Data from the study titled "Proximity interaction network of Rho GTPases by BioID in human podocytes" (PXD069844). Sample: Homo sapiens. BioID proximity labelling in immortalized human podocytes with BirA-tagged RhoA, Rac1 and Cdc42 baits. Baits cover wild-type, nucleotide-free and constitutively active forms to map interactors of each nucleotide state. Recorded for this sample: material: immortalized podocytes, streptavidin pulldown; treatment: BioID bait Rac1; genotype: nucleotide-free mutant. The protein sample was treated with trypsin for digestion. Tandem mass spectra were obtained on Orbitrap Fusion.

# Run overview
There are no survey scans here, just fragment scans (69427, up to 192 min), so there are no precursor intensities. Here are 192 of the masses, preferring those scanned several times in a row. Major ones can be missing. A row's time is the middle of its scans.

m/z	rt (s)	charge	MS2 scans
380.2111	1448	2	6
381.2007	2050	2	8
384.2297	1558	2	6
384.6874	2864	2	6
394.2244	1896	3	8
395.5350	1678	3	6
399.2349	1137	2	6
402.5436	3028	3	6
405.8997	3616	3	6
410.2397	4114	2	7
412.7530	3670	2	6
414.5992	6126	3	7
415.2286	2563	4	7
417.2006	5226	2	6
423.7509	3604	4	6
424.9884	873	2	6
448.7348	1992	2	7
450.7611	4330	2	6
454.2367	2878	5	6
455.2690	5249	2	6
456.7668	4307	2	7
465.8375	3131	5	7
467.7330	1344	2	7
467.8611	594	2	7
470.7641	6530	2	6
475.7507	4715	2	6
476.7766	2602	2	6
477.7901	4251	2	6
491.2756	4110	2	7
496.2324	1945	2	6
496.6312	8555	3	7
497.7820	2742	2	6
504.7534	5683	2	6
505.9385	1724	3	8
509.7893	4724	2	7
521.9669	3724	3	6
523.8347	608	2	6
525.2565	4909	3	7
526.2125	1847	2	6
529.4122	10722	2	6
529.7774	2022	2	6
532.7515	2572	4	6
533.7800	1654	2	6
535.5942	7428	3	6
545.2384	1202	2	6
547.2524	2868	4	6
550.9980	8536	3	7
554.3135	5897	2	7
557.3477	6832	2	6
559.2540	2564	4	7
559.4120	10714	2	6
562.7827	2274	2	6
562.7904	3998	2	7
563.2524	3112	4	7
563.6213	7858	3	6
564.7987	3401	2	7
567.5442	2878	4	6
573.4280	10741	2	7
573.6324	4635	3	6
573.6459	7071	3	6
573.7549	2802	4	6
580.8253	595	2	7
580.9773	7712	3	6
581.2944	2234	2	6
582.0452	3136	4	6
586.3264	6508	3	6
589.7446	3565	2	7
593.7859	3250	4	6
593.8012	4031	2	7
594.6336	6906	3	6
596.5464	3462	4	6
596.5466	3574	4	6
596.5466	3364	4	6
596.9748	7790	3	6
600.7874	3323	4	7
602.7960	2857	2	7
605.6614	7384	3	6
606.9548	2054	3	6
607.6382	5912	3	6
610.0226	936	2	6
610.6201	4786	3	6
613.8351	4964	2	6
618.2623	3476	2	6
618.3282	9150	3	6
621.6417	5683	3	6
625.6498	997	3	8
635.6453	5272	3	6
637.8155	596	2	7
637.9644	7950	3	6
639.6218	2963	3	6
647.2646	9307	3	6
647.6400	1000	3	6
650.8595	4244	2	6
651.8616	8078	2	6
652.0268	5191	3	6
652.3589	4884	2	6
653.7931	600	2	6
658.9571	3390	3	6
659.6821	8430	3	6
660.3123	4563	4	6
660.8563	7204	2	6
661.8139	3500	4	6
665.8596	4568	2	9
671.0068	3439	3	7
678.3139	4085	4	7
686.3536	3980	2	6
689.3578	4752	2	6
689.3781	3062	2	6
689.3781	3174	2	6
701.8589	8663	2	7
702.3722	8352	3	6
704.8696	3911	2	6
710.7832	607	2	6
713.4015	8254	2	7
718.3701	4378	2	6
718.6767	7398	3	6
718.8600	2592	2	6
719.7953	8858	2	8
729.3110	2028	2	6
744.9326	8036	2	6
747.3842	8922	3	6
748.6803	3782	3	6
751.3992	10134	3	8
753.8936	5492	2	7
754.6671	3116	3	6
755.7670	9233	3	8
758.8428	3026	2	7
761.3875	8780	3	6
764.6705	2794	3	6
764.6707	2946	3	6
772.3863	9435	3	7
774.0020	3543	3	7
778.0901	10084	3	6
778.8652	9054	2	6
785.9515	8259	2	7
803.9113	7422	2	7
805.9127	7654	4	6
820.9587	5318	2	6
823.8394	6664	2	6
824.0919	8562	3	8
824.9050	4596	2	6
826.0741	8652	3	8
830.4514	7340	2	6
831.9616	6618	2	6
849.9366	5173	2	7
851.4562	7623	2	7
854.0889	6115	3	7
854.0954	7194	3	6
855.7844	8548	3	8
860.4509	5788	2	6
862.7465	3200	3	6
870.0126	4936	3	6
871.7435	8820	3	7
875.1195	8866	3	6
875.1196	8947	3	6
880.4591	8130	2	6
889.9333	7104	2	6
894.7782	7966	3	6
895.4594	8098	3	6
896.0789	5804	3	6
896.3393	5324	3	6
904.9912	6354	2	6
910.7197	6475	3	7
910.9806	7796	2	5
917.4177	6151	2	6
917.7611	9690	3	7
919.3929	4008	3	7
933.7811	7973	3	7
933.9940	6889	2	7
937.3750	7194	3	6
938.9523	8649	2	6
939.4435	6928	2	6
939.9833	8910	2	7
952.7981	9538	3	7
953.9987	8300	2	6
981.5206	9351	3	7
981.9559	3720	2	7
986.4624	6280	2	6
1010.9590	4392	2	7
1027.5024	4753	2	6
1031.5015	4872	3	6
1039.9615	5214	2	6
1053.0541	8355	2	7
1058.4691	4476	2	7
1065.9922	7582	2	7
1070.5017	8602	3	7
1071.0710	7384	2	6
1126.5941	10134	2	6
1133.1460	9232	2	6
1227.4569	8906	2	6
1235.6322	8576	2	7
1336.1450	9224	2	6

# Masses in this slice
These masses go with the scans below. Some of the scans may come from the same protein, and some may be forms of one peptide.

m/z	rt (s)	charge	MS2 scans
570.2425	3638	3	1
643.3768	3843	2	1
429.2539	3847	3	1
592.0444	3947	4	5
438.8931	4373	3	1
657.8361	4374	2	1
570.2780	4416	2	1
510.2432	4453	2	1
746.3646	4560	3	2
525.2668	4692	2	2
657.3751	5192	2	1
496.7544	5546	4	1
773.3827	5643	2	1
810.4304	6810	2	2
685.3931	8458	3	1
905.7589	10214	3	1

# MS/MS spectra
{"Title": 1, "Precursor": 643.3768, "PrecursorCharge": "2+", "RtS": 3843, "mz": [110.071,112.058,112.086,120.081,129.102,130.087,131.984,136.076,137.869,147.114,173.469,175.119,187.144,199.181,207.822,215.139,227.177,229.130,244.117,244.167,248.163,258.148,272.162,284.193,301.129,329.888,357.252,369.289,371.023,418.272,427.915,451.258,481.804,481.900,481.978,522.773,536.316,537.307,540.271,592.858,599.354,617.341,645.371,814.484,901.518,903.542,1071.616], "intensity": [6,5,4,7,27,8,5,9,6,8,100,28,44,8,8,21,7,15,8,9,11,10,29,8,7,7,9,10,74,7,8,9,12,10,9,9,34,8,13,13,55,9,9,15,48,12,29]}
Rank 1: TLGLSSKPIVDR
Certainty: very strong, 99%
Ion assignments:
175.119  y1
599.354  y5
814.484  y7
901.518  y8
451.258  y8^2+
1071.616  y10
536.316  y10^2+
592.858  y11^2+
215.139  b2
272.162  b3
187.144  a2
244.167  a3
258.148  GLS internal
112.086  immonium R-17

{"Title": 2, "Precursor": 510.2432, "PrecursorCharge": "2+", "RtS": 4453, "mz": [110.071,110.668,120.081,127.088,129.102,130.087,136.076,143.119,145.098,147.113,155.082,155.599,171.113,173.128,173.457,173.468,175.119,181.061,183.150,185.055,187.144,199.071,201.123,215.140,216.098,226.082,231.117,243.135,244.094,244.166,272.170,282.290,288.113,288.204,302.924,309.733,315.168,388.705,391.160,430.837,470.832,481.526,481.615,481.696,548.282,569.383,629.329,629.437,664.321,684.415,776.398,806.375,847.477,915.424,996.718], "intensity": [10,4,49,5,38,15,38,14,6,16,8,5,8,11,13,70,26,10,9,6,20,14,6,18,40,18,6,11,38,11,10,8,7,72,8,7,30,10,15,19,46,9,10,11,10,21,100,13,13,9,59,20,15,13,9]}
Rank 1: NEFPEDLR
Certainty: strong, 85%
Ion assignments:
175.119  y1
288.204  y2
629.329  y5
315.168  y5^2+
776.398  y6
388.705  y6^2+
244.094  b2
391.160  b3
226.082  b2-18
216.098  a2
120.081  immonium F

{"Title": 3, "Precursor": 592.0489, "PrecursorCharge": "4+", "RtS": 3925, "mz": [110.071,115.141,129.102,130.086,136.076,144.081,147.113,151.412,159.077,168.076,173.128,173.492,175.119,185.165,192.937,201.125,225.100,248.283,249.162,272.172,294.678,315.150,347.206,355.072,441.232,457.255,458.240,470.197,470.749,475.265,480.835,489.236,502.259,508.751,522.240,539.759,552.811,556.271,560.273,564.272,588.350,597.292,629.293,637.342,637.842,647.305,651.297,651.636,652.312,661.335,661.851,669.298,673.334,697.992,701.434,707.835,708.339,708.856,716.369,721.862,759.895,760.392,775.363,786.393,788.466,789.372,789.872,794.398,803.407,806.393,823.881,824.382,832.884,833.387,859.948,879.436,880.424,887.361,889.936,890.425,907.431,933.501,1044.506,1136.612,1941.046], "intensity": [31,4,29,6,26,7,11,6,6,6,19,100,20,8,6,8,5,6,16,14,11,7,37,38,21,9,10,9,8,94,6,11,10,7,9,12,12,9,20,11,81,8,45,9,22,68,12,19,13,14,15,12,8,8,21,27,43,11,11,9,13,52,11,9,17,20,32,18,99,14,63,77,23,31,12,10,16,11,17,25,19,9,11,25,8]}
Rank 1: KSASDASISSGTHGQYSILQTAR
Certainty: very strong, 99%
Ion assignments:
175.119  y1
347.206  y3
475.265  y4
588.350  y5
294.678  y5^2+
701.434  y6
788.466  y7
1136.612  y10
637.342  y11^2+
716.369  y13^2+
759.895  y14^2+
803.407  y15^2+
859.948  y16^2+
489.236  b5
560.273  b6
647.305  b7
760.392  b8
707.835  b15^2+
789.372  b16^2+
832.884  b17^2+
457.255  y4-18
458.240  y4-17
794.398  y15-18^2+
629.293  b7-18
315.150  b7-18^2+
823.881  b17-18^2+
880.424  b18-18^2+
159.077  SA internal
173.128  SI-28 internal
201.125  SI internal
110.071  immonium H
136.076  immonium Y
708.339  b15^2+ M+1
789.872  b16^2+ M+1
824.382  b17-18^2+ M+1
833.387  b17^2+ M+1

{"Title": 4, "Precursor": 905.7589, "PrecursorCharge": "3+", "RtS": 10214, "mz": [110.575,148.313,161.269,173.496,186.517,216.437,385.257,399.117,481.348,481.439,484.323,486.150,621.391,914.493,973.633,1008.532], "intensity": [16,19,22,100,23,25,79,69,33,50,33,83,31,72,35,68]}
Rank 1: [Gln->pyro-Glu]-QGDDSSEWGNSFFWNQLLHVPLR
Certainty: strong, 90%
Ion assignments:
385.257  y3
484.323  y4
621.391  y5
914.493  y15^2+
399.117  b4
486.150  b5

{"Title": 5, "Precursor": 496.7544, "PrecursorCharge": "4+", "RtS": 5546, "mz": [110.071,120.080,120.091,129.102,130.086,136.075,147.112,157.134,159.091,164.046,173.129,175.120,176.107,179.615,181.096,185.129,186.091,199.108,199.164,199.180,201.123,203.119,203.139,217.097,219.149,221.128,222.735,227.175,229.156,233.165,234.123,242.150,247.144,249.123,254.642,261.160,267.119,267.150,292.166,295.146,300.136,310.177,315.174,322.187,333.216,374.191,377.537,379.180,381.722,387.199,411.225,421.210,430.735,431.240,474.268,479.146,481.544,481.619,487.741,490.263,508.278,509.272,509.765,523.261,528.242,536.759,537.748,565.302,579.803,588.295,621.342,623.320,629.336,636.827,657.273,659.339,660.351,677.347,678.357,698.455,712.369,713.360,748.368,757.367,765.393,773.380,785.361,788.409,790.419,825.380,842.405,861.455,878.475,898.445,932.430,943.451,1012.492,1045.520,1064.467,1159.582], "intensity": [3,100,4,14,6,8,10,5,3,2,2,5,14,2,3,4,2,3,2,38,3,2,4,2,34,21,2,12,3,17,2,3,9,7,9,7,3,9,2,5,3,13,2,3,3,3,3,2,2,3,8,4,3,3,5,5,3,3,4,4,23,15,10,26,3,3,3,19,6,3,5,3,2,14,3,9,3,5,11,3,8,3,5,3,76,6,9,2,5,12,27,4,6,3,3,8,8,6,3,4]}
Rank 1: IFKDFHEGAINFGPTYK
Certainty: very strong, 99%
Ion assignments:
147.112  y1
310.177  y2
411.225  y3
508.278  y4
254.642  y4^2+
565.302  y5
712.369  y6
261.160  b2
788.409  b6
487.741  b8^2+
1045.520  b9
523.261  b9^2+
579.803  b10^2+
636.827  b11^2+
129.102  y1-18
130.086  y1-17
292.166  y2-18
490.263  y4-18
233.165  a2
242.150  GAI internal
110.071  immonium H
120.080  immonium F
136.075  immonium Y

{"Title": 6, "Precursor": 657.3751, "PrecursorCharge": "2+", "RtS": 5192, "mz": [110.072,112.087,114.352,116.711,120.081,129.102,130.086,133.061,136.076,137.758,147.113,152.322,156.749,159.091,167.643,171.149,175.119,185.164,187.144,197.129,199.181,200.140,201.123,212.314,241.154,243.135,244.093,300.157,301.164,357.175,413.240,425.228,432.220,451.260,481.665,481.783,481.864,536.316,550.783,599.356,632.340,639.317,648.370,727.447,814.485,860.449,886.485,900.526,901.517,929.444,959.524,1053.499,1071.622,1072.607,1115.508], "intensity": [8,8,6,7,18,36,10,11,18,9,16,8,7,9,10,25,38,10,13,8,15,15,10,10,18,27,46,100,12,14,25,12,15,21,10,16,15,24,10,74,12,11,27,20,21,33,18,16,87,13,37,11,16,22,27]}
Against scan 1, this peptide measures about 28.00 Da heavier. Shared peaks include scan 1's y1, y5, y7, y8, y8^2+, y10 and y10^2+. Moved by the same mass: that scan's b2 to 243.135, b3 to 300.157.
Rank 1: [Formyl]-TLGLSSKPIVDR
Certainty: moderate, 80%
Runners-up: T[Formyl]LGLSSKPIVDR [very weak, 5%]
Ion assignments for the first candidate:
175.119  y1
599.356  y5
727.447  y6
814.485  y7
901.517  y8
451.260  y8^2+
1071.622  y10
536.316  y10^2+
243.135  b2
300.157  b3
413.240  b4
648.370  parent-18^2+
201.123  LS internal
112.087  immonium R-17

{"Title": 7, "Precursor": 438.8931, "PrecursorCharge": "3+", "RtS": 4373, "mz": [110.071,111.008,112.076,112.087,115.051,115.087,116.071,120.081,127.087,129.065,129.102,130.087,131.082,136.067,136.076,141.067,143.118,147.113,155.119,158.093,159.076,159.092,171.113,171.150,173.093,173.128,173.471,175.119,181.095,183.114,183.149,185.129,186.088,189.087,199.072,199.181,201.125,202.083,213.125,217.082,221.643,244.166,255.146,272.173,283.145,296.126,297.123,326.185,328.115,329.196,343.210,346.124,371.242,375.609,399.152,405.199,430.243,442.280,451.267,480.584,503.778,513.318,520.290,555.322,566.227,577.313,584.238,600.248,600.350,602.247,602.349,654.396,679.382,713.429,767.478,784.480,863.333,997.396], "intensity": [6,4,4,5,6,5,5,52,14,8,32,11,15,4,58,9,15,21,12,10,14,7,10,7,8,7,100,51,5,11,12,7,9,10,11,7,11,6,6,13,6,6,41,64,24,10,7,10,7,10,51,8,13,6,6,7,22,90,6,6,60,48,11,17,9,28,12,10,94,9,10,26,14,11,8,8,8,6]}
Rank 1: GGASEEALSAVAPR
Certainty: very strong, 99%
Ion assignments:
175.119  y1
272.173  y2
343.210  y3
442.280  y4
221.643  y4^2+
513.318  y5
600.350  y6
713.429  y7
784.480  y8
115.051  b2
186.088  b3
602.247  b7
255.146  y2-17
326.185  y3-17
584.238  b7-18
158.093  a3
328.115  SEE-18 internal
346.124  SEE internal
112.087  immonium R-17

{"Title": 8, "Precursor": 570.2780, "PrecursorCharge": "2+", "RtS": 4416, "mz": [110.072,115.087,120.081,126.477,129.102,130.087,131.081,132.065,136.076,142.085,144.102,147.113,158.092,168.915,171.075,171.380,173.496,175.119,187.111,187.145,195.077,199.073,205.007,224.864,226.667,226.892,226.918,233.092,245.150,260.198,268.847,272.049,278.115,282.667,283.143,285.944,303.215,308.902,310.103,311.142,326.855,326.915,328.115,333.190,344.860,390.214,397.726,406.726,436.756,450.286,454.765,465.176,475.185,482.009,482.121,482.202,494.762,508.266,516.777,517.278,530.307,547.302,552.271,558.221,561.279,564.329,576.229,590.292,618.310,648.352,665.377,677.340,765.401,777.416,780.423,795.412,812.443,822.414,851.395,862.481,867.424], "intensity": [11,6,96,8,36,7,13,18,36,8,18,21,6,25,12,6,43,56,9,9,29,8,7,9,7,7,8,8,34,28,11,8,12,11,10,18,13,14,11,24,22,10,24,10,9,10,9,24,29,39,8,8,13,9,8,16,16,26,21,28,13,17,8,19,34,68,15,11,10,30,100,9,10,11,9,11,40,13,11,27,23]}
Rank 1: [Gln->pyro-Glu]-QSEFTNFKR
Certainty: very strong, 99%
Ion assignments:
175.119  y1
303.215  y2
450.286  y3
564.329  y4
282.667  y4^2+
665.377  y5
333.190  y5^2+
812.443  y6
406.726  y6^2+
199.073  b2
328.115  b3
475.185  b4
576.229  b5
158.092  y1-17
547.302  y4-17
648.352  y5-17
795.412  y6-17
397.726  y6-18^2+
310.103  b3-18
558.221  b5-18
171.075  a2
561.279  parent-18^2+
390.214  NFK internal
120.081  immonium F

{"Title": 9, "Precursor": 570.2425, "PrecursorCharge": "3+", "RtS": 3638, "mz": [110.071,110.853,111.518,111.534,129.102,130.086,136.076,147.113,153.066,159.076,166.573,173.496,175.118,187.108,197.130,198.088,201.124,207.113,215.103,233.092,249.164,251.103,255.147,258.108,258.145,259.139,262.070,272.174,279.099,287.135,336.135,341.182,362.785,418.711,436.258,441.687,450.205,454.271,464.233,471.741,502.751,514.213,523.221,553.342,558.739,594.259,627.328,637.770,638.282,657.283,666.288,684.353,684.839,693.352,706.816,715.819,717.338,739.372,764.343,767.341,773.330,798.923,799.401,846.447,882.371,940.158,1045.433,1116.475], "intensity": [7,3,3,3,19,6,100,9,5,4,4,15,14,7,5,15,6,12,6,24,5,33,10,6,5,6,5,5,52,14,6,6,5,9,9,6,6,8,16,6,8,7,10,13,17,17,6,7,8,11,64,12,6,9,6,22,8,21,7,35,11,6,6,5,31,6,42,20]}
Rank 1: YDVGSAAYDTSDKC[Carboxymethyl]R
Certainty: very strong, 99%
Ion assignments:
175.118  y1
336.135  y2
464.233  y3
666.288  y5
767.341  y6
882.371  y7
441.687  y7^2+
1045.433  y8
523.221  y8^2+
1116.475  y9
558.739  y9^2+
594.259  y10^2+
637.770  y11^2+
715.819  y13^2+
773.330  y14^2+
279.099  b2
514.213  y8-18^2+
657.283  y12-18^2+
706.816  y13-18^2+
251.103  a2
159.076  SA internal
187.108  DV-28 internal
215.103  DV internal
287.135  GSAA internal
136.076  immonium Y

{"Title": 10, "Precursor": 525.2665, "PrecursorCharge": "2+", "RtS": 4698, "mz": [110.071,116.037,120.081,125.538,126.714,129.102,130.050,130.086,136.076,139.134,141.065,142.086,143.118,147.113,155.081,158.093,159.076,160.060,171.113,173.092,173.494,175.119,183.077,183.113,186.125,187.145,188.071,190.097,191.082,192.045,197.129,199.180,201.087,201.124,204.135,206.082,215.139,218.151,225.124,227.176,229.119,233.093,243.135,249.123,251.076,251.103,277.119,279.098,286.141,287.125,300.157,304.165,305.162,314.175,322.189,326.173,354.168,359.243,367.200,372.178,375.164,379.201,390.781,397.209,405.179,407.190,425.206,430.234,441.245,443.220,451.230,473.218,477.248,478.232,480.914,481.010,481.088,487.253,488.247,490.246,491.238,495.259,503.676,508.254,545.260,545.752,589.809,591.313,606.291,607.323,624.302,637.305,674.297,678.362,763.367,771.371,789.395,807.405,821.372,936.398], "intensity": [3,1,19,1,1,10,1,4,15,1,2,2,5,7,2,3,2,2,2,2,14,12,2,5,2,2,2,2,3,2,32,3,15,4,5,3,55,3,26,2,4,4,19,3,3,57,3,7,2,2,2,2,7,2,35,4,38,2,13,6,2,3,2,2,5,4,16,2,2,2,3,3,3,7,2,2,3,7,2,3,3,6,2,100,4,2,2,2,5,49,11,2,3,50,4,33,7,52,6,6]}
Rank 1: ELEAVGEFR
Certainty: very strong, 99%
Ion assignments:
175.119  y1
322.189  y2
451.230  y3
508.254  y4
607.323  y5
304.165  y5^2+
678.362  y6
807.405  y7
243.135  b2
372.178  b3
443.220  b4
158.093  y1-17
305.162  y2-17
490.246  y4-18
789.395  y7-18
225.124  b2-18
354.168  b3-18
425.206  b4-18
215.139  a2
143.118  AV-28 internal
171.113  AV internal
173.092  EA-28 internal
183.077  EA-18 internal
201.087  EA internal
249.123  EF-28 internal
277.119  EF internal
286.141  VGE internal
300.157  EAV internal
314.175  LEA internal
120.081  immonium F

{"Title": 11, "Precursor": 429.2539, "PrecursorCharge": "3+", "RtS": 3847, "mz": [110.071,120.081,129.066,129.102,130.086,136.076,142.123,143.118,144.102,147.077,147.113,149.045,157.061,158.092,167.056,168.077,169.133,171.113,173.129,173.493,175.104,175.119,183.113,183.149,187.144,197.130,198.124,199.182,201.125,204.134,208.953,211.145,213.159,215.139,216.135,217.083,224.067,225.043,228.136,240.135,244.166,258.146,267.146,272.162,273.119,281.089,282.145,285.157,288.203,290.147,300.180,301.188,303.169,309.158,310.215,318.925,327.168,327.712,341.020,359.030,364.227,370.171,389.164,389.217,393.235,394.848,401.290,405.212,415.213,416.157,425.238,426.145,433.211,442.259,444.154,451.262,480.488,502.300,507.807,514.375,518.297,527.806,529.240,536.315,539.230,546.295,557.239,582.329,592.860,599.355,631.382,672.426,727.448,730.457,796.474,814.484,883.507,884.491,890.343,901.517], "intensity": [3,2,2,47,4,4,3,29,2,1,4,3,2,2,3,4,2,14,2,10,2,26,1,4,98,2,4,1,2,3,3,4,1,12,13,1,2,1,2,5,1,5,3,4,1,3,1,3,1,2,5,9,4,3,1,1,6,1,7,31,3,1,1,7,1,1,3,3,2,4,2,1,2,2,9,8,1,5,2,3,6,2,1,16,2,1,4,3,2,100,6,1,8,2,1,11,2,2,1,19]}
The same neutral mass as scan 1, in a different charge state and at about the same time. The peaks in common include scan 1's b3, y1, y5, y7, y8, y8^2+, y10^2+ and y11^2+.
Rank 1: TLGLSSKPIVDR
Certainty: very strong, 99%
Ion assignments:
175.119  y1
290.147  y2
389.217  y3
502.300  y4
599.355  y5
300.180  y5^2+
727.448  y6
364.227  y6^2+
814.484  y7
901.517  y8
451.262  y8^2+
507.807  y9^2+
536.315  y10^2+
592.860  y11^2+
215.139  b2
272.162  b3
158.092  y1-17
273.119  y2-17
582.329  y5-17
796.474  y7-18
883.507  y8-18
884.491  y8-17
442.259  y8-18^2+
527.806  y10-17^2+
197.130  b2-18
187.144  a2
244.166  a3
143.118  LG-28 internal
171.113  LG internal
173.129  LS-28 internal
183.113  LS-18 internal
183.149  PI-28 internal
198.124  SK-18 internal
201.125  LS internal
211.145  PI internal
213.159  IV internal
216.135  SK internal
240.135  GLS-18 internal
258.146  GLS internal
285.157  SSK-18 internal
303.169  SSK internal
310.215  PIV internal

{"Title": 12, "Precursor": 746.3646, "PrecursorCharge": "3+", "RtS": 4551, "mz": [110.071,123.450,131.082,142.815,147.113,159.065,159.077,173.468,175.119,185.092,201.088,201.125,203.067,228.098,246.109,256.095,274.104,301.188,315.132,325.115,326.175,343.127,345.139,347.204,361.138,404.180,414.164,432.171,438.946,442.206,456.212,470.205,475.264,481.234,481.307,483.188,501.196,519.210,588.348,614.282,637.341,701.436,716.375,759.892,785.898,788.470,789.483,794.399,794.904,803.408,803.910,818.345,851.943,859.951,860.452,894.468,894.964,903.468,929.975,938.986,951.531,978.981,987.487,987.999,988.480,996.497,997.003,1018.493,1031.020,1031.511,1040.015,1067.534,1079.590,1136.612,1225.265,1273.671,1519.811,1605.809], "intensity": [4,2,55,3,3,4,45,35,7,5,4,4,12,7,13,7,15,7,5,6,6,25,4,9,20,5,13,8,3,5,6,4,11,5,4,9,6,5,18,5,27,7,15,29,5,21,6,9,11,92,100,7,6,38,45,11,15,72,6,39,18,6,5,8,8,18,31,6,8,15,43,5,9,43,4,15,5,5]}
Compared with scan 3, this peptide measures about 128.09 Da lighter. Shared peaks include scan 3's y6, y7, y10, y11^2+, y13^2+, y14^2+, y15^2+ and y16^2+. Moved by the same mass: that scan's b5 to 361.138 (b4 here), b6 to 432.171 (b5 here), b7 to 519.210 (b6 here).
Rank 1: SASDASISSGTHGQYSILQTAR
Certainty: very strong, 99%
Ion assignments:
175.119  y1
347.204  y3
475.264  y4
588.348  y5
701.436  y6
788.470  y7
951.531  y8
1079.590  y9
1136.612  y10
1273.671  y11
637.341  y11^2+
716.375  y13^2+
759.892  y14^2+
1605.809  y15
803.408  y15^2+
859.951  y16^2+
903.468  y17^2+
938.986  y18^2+
996.497  y19^2+
1040.015  y20^2+
159.077  b2
246.109  b3
361.138  b4
432.171  b5
519.210  b6
794.399  y15-18^2+
894.468  y17-18^2+
929.975  y18-18^2+
987.487  y19-18^2+
1031.020  y20-18^2+
1031.511  y20-17^2+
228.098  b3-18
343.127  b4-18
414.164  b5-18
501.196  b6-18
614.282  b7-18
131.082  a2
404.180  a5
201.125  SI internal
203.067  SD internal
256.095  ASD-18 internal
274.104  ASD internal
110.071  immonium H
794.904  y15-18^2+ M+1
803.910  y15^2+ M+1
860.452  y16^2+ M+1
894.964  y17-18^2+ M+1
997.003  y19^2+ M+1

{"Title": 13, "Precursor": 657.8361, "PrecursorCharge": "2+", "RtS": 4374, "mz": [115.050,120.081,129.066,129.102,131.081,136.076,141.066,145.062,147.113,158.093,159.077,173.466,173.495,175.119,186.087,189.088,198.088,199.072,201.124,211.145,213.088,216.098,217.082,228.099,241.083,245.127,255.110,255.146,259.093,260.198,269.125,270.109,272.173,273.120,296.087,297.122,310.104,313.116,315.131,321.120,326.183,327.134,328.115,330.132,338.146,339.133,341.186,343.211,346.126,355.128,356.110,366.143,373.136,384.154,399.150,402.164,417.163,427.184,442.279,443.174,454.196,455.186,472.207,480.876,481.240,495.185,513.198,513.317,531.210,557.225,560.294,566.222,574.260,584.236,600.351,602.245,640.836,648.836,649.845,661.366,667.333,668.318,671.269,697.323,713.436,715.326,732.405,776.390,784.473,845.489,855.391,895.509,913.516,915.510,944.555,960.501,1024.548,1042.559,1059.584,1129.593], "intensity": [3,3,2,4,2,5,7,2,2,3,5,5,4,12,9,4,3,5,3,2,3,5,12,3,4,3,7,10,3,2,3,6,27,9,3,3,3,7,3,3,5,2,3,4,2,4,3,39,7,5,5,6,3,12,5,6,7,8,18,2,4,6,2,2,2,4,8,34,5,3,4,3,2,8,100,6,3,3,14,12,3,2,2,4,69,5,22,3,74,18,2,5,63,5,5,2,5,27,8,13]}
The same neutral mass as scan 7, at another charge and at about the same time. Recurring here: scan 7's y1, y2, y3, y4, y5, y6, y7 and y8.
Rank 1: GGASEEALSAVAPR
Certainty: very strong, 99%
Ion assignments:
175.119  y1
272.173  y2
343.211  y3
442.279  y4
513.317  y5
600.351  y6
713.436  y7
784.473  y8
913.516  y9
1042.559  y10
1129.593  y11
115.050  b2
186.087  b3
273.120  b4
402.164  b5
531.210  b6
602.245  b7
715.326  b8
255.146  y2-17
326.183  y3-17
895.509  y9-18
1024.548  y10-18
255.110  b4-18
384.154  b5-18
513.198  b6-18
584.236  b7-18
697.323  b8-18
855.391  b10-18
158.093  a3
245.127  a4
648.836  parent-18^2+
129.066  GA internal
131.081  AS-28 internal
141.066  AS-18 internal
159.077  AS internal
189.088  SE-28 internal
198.088  GAS-18 internal
199.072  SE-18 internal
201.124  LS internal
216.098  GAS internal
217.082  SE internal
241.083  EE-18 internal
259.093  EE internal
328.115  SEE-18 internal
330.132  EEA internal
346.126  SEE internal
417.163  ASEE internal

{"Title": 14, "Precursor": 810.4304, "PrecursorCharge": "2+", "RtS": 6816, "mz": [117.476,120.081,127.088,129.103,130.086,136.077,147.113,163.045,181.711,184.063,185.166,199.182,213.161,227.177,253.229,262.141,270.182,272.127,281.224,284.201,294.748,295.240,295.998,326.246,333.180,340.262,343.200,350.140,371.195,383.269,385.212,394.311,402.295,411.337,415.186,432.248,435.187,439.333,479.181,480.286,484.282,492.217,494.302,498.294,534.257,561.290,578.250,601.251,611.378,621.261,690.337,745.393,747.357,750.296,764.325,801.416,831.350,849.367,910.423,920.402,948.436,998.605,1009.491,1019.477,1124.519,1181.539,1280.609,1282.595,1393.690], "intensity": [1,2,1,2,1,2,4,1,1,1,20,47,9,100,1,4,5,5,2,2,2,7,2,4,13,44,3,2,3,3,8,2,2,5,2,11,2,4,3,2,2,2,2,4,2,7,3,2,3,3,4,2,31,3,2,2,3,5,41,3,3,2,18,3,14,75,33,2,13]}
Rank 1: LLLVGDVYGEEVADK
Certainty: very strong, 99%
Ion assignments:
147.113  y1
262.141  y2
333.180  y3
432.248  y4
561.290  y5
690.337  y6
747.357  y7
910.423  y8
1009.491  y9
1124.519  y10
1181.539  y11
1280.609  y12
1393.690  y13
227.177  b2
340.262  b3
439.333  b4
611.378  b6
129.103  y1-18
130.086  y1-17
199.182  a2
411.337  a4
185.166  LV-28 internal
213.161  LV internal
270.182  LVG internal
272.127  VGD internal
326.246  LLV internal
350.140  YGE internal
371.195  VGDV internal
383.269  LLVG internal
385.212  LVGD internal
415.186  GEEV internal
435.187  GDVY internal
479.181  YGEE internal
136.077  immonium Y

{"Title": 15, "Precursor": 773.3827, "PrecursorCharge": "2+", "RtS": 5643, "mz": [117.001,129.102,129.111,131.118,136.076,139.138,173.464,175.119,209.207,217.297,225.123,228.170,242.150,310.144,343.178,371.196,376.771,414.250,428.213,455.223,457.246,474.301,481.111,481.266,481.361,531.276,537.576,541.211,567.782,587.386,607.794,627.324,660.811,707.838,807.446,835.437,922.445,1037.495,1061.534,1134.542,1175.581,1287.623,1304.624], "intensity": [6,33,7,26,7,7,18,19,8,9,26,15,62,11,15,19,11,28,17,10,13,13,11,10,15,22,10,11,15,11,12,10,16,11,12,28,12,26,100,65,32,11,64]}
Rank 1: LQENPESC[Carboxymethyl]LSIVR
Certainty: very strong, 99%
Ion assignments:
175.119  y1
474.301  y4
587.386  y5
835.437  y7
1061.534  y9
531.276  y9^2+
1175.581  y10
1304.624  y11
242.150  b2
371.196  b3
707.838  y12-18^2+
225.123  b2-17

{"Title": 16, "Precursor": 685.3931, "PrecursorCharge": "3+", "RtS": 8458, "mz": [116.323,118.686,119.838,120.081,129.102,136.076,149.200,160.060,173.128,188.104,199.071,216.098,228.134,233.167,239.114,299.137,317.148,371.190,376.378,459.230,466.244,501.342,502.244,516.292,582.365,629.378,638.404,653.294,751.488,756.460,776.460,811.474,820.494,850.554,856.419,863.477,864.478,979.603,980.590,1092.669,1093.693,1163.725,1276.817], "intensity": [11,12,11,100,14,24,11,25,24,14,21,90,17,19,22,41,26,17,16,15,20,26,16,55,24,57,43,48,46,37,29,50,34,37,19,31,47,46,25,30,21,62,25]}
Rank 1: TNTVQSFIALEVLHLQLK
Certainty: very strong, 99%
Ion assignments:
501.342  y4
638.404  y5
751.488  y6
850.554  y7
979.603  y8
1163.725  y10
582.365  y10^2+
1276.817  y11
216.098  b2
317.148  b3
129.102  y1-18
811.474  y14-17^2+
199.071  b2-17
299.137  b3-18
188.104  a2
228.134  VQ internal
120.081  immonium F

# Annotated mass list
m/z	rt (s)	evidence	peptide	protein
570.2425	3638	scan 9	YDVGSAAYDTSDKC[Carboxymethyl]R	SYNJ2
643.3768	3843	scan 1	TLGLSSKPIVDR	SYNJ2
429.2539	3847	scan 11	TLGLSSKPIVDR	SYNJ2
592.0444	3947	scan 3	KSASDASISSGTHGQYSILQTAR	SYNJ2
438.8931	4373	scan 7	GGASEEALSAVAPR	SYNJ2
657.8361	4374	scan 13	GGASEEALSAVAPR	SYNJ2
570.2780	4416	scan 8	[Gln->pyro-Glu]-QSEFTNFKR	SYNJ2
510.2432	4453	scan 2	NEFPEDLR	SYNJ2
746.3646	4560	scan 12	SASDASISSGTHGQYSILQTAR	SYNJ2
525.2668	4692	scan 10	ELEAVGEFR	SYNJ2
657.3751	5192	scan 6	[Formyl]-TLGLSSKPIVDR (site uncertain)	SYNJ2
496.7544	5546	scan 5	IFKDFHEGAINFGPTYK	SYNJ2
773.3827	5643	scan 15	LQENPESC[Carboxymethyl]LSIVR	TTF1
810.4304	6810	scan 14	LLLVGDVYGEEVADK	SYNJ2
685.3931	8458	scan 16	TNTVQSFIALEVLHLQLK	SYNJ2
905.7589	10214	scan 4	[Gln->pyro-Glu]-QGDDSSEWGNSFFWNQLLHVPLR	SYNJ2

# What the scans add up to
- Scans 1, 2, 3, 4, 5, 6, 7, 8, 9, 10, 11, 12, 13, 14 and 16: 12 peptides of Synaptojanin-2 (SYNJ2, O15056). These scans cover residues 149-171, 393-422, 483-497, 521-529, 765-796, 905-912, 1080-1088, 1121-1143 and 1188-1201 of its 1496 residues.